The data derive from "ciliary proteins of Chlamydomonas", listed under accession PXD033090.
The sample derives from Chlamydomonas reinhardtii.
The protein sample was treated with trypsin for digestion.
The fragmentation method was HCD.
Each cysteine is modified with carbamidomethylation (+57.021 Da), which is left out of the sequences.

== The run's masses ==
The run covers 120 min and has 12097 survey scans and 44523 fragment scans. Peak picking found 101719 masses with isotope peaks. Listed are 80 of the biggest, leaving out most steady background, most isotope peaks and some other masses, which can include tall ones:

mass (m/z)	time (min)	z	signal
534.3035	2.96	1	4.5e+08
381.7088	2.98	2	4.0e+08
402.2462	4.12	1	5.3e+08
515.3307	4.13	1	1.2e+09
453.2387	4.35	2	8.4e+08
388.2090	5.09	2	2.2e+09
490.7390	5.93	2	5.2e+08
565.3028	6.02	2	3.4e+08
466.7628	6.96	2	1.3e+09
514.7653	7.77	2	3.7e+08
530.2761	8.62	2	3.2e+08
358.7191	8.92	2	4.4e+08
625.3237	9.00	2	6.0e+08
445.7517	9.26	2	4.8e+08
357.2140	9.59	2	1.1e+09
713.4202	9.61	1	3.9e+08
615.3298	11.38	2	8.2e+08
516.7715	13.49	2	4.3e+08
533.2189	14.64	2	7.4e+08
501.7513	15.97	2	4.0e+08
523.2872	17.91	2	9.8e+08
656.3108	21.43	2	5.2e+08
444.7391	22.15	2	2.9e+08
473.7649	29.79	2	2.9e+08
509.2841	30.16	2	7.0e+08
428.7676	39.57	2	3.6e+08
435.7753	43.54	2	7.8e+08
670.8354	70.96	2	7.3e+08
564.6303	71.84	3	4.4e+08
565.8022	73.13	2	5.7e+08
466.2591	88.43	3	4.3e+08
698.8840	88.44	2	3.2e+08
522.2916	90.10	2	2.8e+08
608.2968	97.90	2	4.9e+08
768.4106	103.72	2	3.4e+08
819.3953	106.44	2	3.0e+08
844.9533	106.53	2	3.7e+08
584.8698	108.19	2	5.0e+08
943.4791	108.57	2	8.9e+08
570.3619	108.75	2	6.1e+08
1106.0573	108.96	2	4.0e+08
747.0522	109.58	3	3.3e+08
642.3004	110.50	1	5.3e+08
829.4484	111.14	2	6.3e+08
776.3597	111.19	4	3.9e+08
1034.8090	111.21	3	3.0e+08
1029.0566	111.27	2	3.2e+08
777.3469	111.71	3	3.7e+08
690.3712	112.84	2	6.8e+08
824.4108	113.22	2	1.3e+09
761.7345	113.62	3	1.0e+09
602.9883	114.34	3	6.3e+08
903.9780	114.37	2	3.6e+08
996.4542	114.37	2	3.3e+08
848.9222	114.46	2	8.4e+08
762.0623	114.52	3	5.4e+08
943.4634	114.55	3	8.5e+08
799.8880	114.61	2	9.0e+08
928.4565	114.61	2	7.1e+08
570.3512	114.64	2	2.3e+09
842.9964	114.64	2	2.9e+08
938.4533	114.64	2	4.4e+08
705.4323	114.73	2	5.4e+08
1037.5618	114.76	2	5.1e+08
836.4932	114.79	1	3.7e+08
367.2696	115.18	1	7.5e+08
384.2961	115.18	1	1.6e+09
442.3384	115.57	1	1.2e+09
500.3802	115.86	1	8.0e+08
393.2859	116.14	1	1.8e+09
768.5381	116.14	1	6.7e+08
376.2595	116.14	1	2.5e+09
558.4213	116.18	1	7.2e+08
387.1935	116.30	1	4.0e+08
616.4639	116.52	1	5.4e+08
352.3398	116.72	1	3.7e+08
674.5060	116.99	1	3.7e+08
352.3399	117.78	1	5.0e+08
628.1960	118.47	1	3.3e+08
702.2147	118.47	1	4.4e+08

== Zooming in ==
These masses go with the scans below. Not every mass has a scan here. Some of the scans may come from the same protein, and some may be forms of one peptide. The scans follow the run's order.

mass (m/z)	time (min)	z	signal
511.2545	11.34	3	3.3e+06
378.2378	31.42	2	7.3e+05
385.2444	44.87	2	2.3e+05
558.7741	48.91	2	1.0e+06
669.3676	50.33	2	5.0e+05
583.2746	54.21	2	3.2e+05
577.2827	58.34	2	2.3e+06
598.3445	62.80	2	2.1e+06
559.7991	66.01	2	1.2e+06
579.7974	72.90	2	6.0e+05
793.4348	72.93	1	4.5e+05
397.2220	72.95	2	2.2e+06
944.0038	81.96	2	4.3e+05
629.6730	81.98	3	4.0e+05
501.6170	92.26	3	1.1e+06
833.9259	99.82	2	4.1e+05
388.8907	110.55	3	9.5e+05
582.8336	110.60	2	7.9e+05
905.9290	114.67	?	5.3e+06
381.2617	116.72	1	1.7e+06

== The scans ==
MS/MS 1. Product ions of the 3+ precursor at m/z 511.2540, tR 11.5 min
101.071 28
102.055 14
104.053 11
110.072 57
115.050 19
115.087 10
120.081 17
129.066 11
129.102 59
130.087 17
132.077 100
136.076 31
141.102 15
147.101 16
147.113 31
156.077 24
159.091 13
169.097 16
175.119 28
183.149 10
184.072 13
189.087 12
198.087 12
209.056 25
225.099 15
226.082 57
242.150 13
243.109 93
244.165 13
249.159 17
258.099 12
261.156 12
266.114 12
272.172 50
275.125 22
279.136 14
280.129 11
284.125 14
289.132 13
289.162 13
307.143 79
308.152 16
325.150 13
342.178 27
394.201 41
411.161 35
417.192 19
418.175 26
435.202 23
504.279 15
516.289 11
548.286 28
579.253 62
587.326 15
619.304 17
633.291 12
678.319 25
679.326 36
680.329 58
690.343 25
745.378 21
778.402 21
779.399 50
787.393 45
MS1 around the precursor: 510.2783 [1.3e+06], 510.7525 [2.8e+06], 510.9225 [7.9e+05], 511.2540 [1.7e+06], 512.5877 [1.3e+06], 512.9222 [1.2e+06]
Peptide call: HHPELEEAAVQGGR with an M+2 precursor
Est. probability: 60%
Other candidates: something else 40%
Annotated peaks:
y(1) 175.12
y(3) 289.16
y(5) 516.29
y(6) 587.33
b(2) 275.13
b(13)^2+ 678.32
immonium Q 101.07
immonium E 102.06
immonium H 110.07

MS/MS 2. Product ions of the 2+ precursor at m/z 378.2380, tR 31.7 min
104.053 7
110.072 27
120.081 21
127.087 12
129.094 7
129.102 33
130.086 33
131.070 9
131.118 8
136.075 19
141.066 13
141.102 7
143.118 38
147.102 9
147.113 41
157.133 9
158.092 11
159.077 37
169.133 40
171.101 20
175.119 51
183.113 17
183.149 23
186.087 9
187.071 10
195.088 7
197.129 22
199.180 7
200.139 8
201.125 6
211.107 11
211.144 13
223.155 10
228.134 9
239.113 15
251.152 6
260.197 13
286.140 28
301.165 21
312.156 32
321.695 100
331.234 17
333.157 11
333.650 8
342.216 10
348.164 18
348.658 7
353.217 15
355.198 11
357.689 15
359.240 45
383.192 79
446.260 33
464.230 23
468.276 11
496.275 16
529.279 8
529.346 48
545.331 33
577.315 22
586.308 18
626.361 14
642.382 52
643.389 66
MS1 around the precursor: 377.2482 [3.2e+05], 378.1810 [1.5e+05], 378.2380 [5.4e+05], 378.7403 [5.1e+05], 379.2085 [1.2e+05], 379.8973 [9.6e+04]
Peptide call: LPVDAIK
Est. probability: 99%
Other candidates: n/a
Annotated peaks:
y(1) 147.11
y(2) 260.20
y(3) 331.23
y(4) 446.26
y(5) 545.33
y(6) 642.38
y(6)^2+ 321.70
b(2) 211.14
b(5) 496.28
y(1)-H2O 129.10
y(1)-NH3 130.09
a(2) 183.15
int(VDA) 286.14
int(PVD) 312.16
int(PVDA) 383.19

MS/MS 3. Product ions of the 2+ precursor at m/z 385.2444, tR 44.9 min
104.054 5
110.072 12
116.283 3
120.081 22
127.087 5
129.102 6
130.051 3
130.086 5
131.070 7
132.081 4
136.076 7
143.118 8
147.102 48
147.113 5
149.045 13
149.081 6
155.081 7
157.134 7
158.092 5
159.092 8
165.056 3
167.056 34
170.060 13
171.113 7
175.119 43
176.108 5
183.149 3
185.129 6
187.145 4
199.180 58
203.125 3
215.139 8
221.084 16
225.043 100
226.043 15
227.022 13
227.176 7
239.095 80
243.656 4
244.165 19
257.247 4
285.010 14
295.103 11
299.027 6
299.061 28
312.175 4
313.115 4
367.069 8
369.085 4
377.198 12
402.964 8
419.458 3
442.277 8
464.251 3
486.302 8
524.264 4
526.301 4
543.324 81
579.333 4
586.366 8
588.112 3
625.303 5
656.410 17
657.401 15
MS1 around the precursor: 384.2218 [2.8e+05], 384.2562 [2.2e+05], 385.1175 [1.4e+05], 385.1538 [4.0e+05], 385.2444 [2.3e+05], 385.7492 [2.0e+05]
Peptide call: LLPTPTK
Est. probability: 50%
Other candidates: ILGLEPK 5%; something else 45%
The fragments do not clearly separate these candidates.
Annotated peaks for the first candidate:
y(1) 147.11
y(5) 543.32
y(6) 656.41
b(2) 227.18
y(1)-H2O 129.10
y(1)-NH3 130.09
a(2) 199.18

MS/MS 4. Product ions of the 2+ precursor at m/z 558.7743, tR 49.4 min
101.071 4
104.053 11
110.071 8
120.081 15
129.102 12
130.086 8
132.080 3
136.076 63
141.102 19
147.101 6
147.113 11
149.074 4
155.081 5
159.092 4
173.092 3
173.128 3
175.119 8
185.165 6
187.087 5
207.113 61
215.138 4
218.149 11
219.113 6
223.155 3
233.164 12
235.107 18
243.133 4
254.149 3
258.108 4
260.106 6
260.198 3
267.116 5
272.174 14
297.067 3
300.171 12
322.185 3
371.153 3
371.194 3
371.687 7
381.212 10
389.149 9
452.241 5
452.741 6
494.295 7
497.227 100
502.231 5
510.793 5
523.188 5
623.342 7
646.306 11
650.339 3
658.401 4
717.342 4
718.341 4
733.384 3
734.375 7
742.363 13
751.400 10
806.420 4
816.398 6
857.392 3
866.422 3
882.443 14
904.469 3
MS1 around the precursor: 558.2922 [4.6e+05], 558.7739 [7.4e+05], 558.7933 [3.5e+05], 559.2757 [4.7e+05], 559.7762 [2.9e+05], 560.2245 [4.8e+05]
Peptide call: AYMQELYAK
Est. probability: 99%
Other candidates: n/a
Annotated peaks:
y(1) 147.11
y(2) 218.15
y(3) 381.21
y(4) 494.30
y(5) 623.34
y(6) 751.40
y(7) 882.44
b(2) 235.11
y(1)-H2O 129.10
y(1)-NH3 130.09
y(6)-H2O 733.38
y(6)-NH3 734.38
a(2) 207.11
int(QEL) 371.19
int(MQE) 389.15
int(MQEL) 502.23
immonium Q 101.07
immonium M 104.05
immonium Y 136.08

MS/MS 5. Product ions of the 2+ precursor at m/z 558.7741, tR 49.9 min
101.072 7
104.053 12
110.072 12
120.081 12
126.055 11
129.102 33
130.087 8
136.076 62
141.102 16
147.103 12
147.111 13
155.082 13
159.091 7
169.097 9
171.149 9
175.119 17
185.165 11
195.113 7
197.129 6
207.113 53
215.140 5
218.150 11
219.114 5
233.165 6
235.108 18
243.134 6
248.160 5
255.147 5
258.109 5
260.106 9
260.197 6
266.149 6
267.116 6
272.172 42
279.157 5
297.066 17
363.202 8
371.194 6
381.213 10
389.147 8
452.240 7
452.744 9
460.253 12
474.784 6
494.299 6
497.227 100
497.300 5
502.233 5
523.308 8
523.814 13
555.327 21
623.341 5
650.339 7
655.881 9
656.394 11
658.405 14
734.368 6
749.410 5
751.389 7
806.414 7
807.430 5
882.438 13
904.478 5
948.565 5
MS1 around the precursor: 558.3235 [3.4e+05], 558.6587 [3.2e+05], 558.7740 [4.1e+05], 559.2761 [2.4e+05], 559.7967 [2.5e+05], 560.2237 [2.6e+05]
Same precursor as scan 4. The peaks in common include that scan's b(2), y(1), y(2), y(3), y(4), y(5), y(6) and y(7).
Peptide call: AYMQELYAK
Est. probability: 99%
Other candidates: n/a
Annotated peaks:
y(1) 147.11
y(2) 218.15
y(3) 381.21
y(4) 494.30
y(5) 623.34
y(6) 751.39
y(7) 882.44
b(2) 235.11
y(1)-H2O 129.10
y(1)-NH3 130.09
y(3)-H2O 363.20
y(6)-NH3 734.37
a(2) 207.11
int(QEL) 371.19
int(MQE) 389.15
int(MQEL) 502.23
immonium Q 101.07
immonium M 104.05
immonium Y 136.08

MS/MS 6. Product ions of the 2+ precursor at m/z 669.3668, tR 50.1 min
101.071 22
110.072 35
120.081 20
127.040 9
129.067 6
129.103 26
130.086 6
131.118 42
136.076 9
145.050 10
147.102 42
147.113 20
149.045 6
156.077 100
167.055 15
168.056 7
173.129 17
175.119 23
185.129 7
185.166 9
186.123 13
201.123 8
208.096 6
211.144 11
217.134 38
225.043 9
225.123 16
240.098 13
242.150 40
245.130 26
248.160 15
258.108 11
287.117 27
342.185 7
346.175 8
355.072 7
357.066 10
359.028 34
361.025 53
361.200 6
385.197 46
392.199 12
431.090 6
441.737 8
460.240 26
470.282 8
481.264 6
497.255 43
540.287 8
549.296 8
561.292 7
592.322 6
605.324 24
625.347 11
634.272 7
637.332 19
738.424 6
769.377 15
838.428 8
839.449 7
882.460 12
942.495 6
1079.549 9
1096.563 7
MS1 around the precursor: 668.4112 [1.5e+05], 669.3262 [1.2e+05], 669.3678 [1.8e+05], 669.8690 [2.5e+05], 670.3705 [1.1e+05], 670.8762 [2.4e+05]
Peptide call: LQQETLKPLMH
Est. probability: 99%
Other candidates: n/a
Annotated peaks:
y(1) 156.08
y(2) 287.12
y(4) 497.26
y(5) 625.35
b(2) 242.15
y(9)-NH3 1079.55
b(2)-NH3 225.12
int(PLM) 342.19
int(KPLM) 470.28
immonium Q 101.07
immonium H 110.07

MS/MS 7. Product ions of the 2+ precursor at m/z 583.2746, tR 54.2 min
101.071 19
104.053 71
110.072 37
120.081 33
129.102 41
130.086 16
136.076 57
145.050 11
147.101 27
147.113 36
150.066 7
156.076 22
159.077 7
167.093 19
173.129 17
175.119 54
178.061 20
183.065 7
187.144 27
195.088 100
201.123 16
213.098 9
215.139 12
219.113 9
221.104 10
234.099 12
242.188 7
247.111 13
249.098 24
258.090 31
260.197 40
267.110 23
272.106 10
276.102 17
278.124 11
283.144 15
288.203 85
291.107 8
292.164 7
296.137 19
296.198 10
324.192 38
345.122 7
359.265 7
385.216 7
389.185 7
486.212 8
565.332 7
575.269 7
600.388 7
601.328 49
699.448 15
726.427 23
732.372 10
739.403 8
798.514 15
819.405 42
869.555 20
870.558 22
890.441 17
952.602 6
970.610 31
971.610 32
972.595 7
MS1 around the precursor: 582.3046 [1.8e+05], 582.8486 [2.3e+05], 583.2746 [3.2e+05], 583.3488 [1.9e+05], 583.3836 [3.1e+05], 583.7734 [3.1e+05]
Peptide call: GSMASMPTDLR
Est. probability: 85%
Other candidates: something else 15%
Annotated peaks:
y(1) 175.12
y(2) 288.20
y(5) 601.33
y(6) 732.37
y(7) 819.41
y(8) 890.44
b(3) 276.10
y(3)-H2O 385.22
y(5)-H2O^2+ 292.16
b(3)-H2O 258.09
immonium M 104.05
Likely co-fragmented peptide: GHTAVVQALLR, 2+, precursor 582.85. Ions: b(2) 195.09, b(3) 296.14, y(6) 699.45, y(8) 869.56, y(9) 970.61

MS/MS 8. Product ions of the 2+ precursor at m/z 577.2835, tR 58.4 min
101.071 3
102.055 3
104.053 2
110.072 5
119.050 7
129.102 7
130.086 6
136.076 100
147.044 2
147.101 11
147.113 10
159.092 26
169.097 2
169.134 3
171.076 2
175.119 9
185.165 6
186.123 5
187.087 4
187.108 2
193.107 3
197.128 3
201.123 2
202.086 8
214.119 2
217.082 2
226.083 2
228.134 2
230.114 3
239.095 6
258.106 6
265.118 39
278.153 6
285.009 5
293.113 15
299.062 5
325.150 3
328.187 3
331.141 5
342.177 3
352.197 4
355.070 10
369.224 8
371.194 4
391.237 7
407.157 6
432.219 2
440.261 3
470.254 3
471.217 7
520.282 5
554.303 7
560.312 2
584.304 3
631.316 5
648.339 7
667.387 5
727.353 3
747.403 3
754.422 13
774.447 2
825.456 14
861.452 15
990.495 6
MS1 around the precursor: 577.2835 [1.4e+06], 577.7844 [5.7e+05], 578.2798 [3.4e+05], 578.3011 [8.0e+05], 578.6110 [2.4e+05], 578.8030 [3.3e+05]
Peptide call: YENVQELMK
Est. probability: 99%
Other candidates: n/a
Annotated peaks:
y(1) 147.11
y(2) 278.15
y(3) 391.24
y(4) 520.28
y(5) 648.34
y(6) 747.40
y(7) 861.45
y(8) 990.50
b(2) 293.11
b(3) 407.16
y(1)-H2O 129.10
y(1)-NH3 130.09
y(5)-NH3 631.32
a(2) 265.12
int(NV-CO) 186.12
int(NV) 214.12
int(VQ) 228.13
int(QE-CO) 230.11
int(QE) 258.11
int(NVQ) 342.18
int(QEL) 371.19
int(ENVQ) 471.22
immonium Q 101.07
immonium E 102.06
immonium M 104.05
immonium Y 136.08

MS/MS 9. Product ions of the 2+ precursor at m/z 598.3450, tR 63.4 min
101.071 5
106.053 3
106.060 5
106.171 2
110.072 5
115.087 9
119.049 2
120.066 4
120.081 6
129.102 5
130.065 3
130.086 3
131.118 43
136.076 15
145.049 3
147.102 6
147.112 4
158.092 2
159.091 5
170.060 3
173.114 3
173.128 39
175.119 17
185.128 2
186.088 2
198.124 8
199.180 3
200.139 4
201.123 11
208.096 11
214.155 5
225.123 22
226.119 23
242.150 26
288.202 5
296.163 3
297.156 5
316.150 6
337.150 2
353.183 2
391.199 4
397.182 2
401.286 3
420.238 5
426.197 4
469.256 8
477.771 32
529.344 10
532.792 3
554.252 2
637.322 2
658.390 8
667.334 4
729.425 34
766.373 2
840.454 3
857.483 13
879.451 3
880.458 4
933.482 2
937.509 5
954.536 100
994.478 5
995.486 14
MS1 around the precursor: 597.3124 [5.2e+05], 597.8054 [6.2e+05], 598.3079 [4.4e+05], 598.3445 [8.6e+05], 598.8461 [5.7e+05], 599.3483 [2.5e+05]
Peptide call: LQPQAEQLLR
Est. probability: 99%
Other candidates: n/a
Annotated peaks:
y(1) 175.12
y(2) 288.20
y(3) 401.29
y(4) 529.34
y(5) 658.39
y(6) 729.43
y(7) 857.48
y(8) 954.54
y(8)^2+ 477.77
b(2) 242.15
b(6) 667.33
y(1)-NH3 158.09
y(7)-NH3 840.45
y(7)-H2O^2+ 420.24
y(8)-NH3 937.51
y(8)-NH3^2+ 469.26
y(9)-H2O^2+ 532.79
b(2)-NH3 225.12
a(2) 214.16
int(QP-CO) 198.12
int(QP) 226.12
int(PQA) 297.16
int(PQAE) 426.20
immonium Q 101.07

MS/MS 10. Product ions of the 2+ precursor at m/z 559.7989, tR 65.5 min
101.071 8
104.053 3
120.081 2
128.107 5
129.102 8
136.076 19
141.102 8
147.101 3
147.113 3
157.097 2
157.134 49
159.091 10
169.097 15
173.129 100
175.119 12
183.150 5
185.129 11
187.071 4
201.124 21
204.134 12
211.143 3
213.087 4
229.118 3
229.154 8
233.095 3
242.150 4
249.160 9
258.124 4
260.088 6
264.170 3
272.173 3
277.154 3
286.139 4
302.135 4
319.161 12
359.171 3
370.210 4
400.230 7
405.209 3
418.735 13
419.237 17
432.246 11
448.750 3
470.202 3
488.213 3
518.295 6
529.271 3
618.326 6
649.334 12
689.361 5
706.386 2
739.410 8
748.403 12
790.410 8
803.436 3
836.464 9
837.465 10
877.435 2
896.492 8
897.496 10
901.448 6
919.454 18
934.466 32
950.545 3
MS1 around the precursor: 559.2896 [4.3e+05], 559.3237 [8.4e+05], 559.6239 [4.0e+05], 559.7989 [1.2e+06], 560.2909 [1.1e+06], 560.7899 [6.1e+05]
Peptide call: AIGEVMLTER
Est. probability: 99%
Other candidates: n/a
Annotated peaks:
y(1) 175.12
y(3) 405.21
y(4) 518.30
y(5) 649.33
y(6) 748.40
y(8) 934.47
b(2) 185.13
b(3) 242.15
a(2) 157.13
int(GEV) 286.14
immonium M 104.05

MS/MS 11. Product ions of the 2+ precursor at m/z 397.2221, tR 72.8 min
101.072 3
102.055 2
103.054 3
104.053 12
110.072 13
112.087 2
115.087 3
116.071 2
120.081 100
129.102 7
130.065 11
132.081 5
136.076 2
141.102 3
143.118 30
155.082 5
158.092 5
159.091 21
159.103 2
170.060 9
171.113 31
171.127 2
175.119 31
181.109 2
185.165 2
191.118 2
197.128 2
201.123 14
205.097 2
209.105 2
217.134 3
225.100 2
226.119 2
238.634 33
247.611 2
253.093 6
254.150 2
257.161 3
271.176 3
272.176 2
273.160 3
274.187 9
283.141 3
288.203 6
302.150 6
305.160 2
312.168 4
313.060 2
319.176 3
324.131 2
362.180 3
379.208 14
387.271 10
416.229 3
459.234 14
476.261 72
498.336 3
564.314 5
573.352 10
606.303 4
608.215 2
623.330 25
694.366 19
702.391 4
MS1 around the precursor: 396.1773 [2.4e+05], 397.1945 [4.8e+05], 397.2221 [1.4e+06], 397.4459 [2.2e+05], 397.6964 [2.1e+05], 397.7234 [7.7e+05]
Peptide call: VAFPGFR
Est. probability: 99%
Other candidates: n/a
Annotated peaks:
y(1) 175.12
y(3) 379.21
y(4) 476.26
y(4)^2+ 238.63
y(5) 623.33
y(5)^2+ 312.17
y(6) 694.37
b(2) 171.11
y(1)-NH3 158.09
y(2)-NH3 305.16
y(3)-NH3 362.18
y(4)-NH3 459.23
y(5)-NH3 606.30
a(2) 143.12
int(PG) 155.08
int(GF) 205.10
int(FPG) 302.15
immonium R-NH3 112.09
immonium F 120.08

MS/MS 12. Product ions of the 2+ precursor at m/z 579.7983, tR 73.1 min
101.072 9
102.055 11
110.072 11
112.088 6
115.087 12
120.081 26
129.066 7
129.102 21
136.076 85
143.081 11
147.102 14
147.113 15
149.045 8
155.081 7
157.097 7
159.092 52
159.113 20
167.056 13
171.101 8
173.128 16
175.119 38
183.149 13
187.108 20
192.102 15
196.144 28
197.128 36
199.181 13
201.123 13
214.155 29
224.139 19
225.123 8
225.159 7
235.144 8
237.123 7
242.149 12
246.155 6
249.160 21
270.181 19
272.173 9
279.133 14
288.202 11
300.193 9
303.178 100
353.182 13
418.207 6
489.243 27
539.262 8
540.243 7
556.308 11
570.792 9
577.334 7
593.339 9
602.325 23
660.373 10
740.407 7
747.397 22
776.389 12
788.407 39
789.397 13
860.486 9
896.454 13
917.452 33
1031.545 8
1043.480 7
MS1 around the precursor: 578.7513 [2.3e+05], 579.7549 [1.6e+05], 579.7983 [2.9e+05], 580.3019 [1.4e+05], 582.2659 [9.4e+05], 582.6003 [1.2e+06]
Peptide call: QLEWLADQR
Est. probability: 99%
Other candidates: n/a
Annotated peaks:
y(1) 175.12
y(2) 303.18
y(3) 418.21
y(4) 489.24
y(5) 602.33
y(6) 788.41
y(7) 917.45
b(2) 242.15
b(2)-H2O 224.14
b(2)-NH3 225.12
b(3)-H2O 353.18
b(4)-H2O 539.26
b(4)-NH3 540.24
a(1) 101.07
a(2) 214.16
prec-H2O^2+ 570.79
immonium E 102.06
immonium R-NH3 112.09
immonium W 159.09
Likely co-fragmented peptide: SVLLSTSPSLR, 2+, precursor 580.34. Ions: b(2) 187.11, y(2) 288.20, b(3) 300.19, y(6) 660.37, y(7) 747.40, y(8) 860.49

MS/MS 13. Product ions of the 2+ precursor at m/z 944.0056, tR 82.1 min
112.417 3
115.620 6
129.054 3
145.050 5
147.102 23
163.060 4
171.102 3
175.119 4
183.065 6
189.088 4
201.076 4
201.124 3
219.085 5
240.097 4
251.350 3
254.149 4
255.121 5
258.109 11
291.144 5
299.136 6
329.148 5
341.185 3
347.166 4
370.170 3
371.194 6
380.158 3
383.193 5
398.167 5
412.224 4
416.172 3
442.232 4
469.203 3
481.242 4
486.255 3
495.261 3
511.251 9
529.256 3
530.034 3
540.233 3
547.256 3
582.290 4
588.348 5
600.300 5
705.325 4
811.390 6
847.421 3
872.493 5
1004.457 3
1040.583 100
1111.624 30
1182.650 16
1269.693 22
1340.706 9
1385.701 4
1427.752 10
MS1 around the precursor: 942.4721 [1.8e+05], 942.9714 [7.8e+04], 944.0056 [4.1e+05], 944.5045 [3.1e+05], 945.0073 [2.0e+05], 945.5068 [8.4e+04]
Peptide call: STSIASASAAPAGGAVATAVAR
Est. probability: 90%
Other candidates: n/a
Annotated peaks:
y(1) 175.12
y(6) 588.35
y(10) 872.49
y(12) 1040.58
y(13) 1111.62
y(14) 1182.65
y(15) 1269.69
y(16) 1340.71
y(17) 1427.75
b(2) 189.09
b(10) 847.42
b(3)-H2O 258.11
b(4)-H2O 371.19
b(5)-H2O 442.23
b(6)-H2O 529.26
b(7)-H2O 600.30
int(SI) 201.12

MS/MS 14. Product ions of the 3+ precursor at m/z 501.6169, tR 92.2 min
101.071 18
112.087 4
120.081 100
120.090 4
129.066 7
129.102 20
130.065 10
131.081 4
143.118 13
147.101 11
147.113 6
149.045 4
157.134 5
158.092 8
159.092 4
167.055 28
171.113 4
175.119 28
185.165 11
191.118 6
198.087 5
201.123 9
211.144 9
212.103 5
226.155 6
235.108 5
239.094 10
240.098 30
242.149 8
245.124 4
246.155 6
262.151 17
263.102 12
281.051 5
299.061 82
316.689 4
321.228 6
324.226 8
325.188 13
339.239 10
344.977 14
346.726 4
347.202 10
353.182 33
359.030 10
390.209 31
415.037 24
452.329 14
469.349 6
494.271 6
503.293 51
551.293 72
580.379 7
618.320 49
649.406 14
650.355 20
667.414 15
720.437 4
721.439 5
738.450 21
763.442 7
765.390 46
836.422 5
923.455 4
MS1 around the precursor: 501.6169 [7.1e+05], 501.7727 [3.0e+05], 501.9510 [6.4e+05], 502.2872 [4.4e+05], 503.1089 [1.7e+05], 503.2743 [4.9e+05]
Peptide call: KPLLQSAFDLQSR
Est. probability: 99%
Other candidates: n/a
Annotated peaks:
y(1) 175.12
y(2) 262.15
y(3) 390.21
y(4) 503.29
y(5) 618.32
y(6) 765.39
y(7) 836.42
y(8) 923.46
b(2) 226.16
b(3) 339.24
b(5) 580.38
b(6) 667.41
b(7) 738.45
y(1)-NH3 158.09
y(2)-NH3 245.12
b(3)-H2O 321.23
b(6)-H2O 649.41
b(7)-H2O 720.44
int(PL) 211.14
int(FD-CO) 235.11
int(LQ) 242.15
int(FD) 263.10
int(PLL) 324.23
immonium Q 101.07
immonium R-NH3 112.09
immonium F 120.08

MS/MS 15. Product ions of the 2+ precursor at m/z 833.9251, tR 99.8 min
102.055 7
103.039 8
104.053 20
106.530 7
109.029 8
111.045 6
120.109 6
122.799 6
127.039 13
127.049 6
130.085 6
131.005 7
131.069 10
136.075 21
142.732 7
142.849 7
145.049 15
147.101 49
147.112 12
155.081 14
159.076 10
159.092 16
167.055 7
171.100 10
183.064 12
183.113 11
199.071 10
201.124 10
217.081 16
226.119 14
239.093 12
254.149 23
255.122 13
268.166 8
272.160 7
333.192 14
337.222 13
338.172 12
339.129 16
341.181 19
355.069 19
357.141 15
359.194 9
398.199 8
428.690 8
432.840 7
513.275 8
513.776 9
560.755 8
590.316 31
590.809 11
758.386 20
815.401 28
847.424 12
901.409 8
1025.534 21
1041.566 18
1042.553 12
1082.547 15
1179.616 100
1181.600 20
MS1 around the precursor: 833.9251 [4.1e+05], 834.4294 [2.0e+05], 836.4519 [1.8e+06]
Peptide call: ASISEPGPLGPQAEWK
Est. probability: 99%
Other candidates: n/a
Annotated peaks:
y(1) 147.11
y(2) 333.19
y(6) 758.39
y(7) 815.40
y(9) 1025.53
y(9)^2+ 513.28
y(10) 1082.55
y(11) 1179.62
y(11)^2+ 590.32
b(2) 159.08
b(3) 272.16
b(4) 359.19
y(1)-NH3 130.09
b(3)-H2O 254.15
b(4)-H2O 341.18
int(GPL) 268.17
immonium E 102.06
immonium W 159.09
y(9)^2+ iso1 513.78

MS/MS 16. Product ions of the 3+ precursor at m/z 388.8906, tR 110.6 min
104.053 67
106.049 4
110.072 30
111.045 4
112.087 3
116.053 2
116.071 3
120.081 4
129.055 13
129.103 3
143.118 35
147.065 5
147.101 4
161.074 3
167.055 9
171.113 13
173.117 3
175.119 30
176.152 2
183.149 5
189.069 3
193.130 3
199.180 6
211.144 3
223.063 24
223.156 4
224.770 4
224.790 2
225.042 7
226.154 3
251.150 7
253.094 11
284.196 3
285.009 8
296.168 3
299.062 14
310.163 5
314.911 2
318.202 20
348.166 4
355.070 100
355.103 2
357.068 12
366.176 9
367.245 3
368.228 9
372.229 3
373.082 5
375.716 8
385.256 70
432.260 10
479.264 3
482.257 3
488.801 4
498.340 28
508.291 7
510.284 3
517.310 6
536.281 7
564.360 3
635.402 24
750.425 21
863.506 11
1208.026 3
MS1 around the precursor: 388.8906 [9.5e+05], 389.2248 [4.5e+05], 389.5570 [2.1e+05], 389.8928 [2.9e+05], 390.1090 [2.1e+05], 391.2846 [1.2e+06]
Peptide call: MGLLDHLPLR
Est. probability: 99%
Other candidates: n/a
Annotated peaks:
y(1) 175.12
y(3) 385.26
y(3)^2+ 193.13
y(4) 498.34
y(5) 635.40
y(5)^2+ 318.20
y(6) 750.43
y(6)^2+ 375.72
y(7) 863.51
y(7)^2+ 432.26
y(8)^2+ 488.80
y(9)^2+ 517.31
b(2) 189.07
y(3)-H2O 367.25
y(3)-NH3 368.23
a(2) 161.07
int(GL-CO) 143.12
int(GL) 171.11
int(LP-CO) 183.15
int(LP) 211.14
int(HL-CO) 223.16
int(HL) 251.15
int(DH) 253.09
int(GLL) 284.20
int(LDH) 366.18
int(LLDH) 479.26
immonium M 104.05
immonium H 110.07
immonium R-NH3 112.09

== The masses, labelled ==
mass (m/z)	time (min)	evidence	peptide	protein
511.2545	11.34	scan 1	HHPELEEAAVQGGR with an M+2 precursor (uncertain)	EF-hand domain-containing protein (A0A2K3CXQ9), if the peptide is right
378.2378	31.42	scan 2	LPVDAIK	Ysc84 actin-binding domain-containing protein (A0A2K3DW14)
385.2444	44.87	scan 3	LLPTPTK (uncertain)	-
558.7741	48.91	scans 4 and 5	AYMQELYAK	Uncharacterized protein (A0A2K3CQJ3)
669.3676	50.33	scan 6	LQQETLKPLMH	Uncharacterized protein (A0A2K3CQJ3)
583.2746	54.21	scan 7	GSMASMPTDLR	Uncharacterized protein (A0A2K3DNL9)
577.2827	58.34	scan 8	YENVQELMK	Uncharacterized protein (A0A2K3CQJ3)
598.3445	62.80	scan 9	LQPQAEQLLR	Uncharacterized protein (A0A2K3DNL9)
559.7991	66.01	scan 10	AIGEVMLTER	Uncharacterized protein (A0A2K3CQJ3)
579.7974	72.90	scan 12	QLEWLADQR	Uncharacterized protein (A0A2K3CQJ3)
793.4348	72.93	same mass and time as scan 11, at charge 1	VAFPGFR	Uncharacterized protein (A0A2K3CQJ3)
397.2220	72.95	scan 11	VAFPGFR	Uncharacterized protein (A0A2K3CQJ3)
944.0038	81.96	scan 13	STSIASASAAPAGGAVATAVAR	Uncharacterized protein (A0A2K3DNL9)
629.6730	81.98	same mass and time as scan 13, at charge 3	STSIASASAAPAGGAVATAVAR	Uncharacterized protein (A0A2K3DNL9)
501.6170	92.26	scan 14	KPLLQSAFDLQSR	Uncharacterized protein (A0A2K3CQJ3)
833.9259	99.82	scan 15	ASISEPGPLGPQAEWK	Uncharacterized protein (A0A2K3DNL9)
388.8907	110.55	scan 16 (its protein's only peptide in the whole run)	MGLLDHLPLR	Uncharacterized protein (A0A2K3E4C8) (rests on one peptide)
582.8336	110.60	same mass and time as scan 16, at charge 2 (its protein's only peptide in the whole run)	MGLLDHLPLR	Uncharacterized protein (A0A2K3E4C8) (rests on one peptide)
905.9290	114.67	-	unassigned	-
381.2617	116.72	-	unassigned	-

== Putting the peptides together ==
- Scans 4, 5, 6, 8, 10, 11, 12 and 14: 7 peptides of Uncharacterized protein (CHLRE_17g723950v5, A0A2K3CQJ3). These scans cover residues 81-89, 93-105, 205-214, 261-271, 343-351, 387-393 and 446-454 of its 576 residues.
- Scans 7, 9, 13 and 15: 4 peptides of Uncharacterized protein (CHLRE_06g275250v5, A0A2K3DNL9). These scans cover residues 166-175, 262-283, 361-371 and 532-547 of its 667 residues.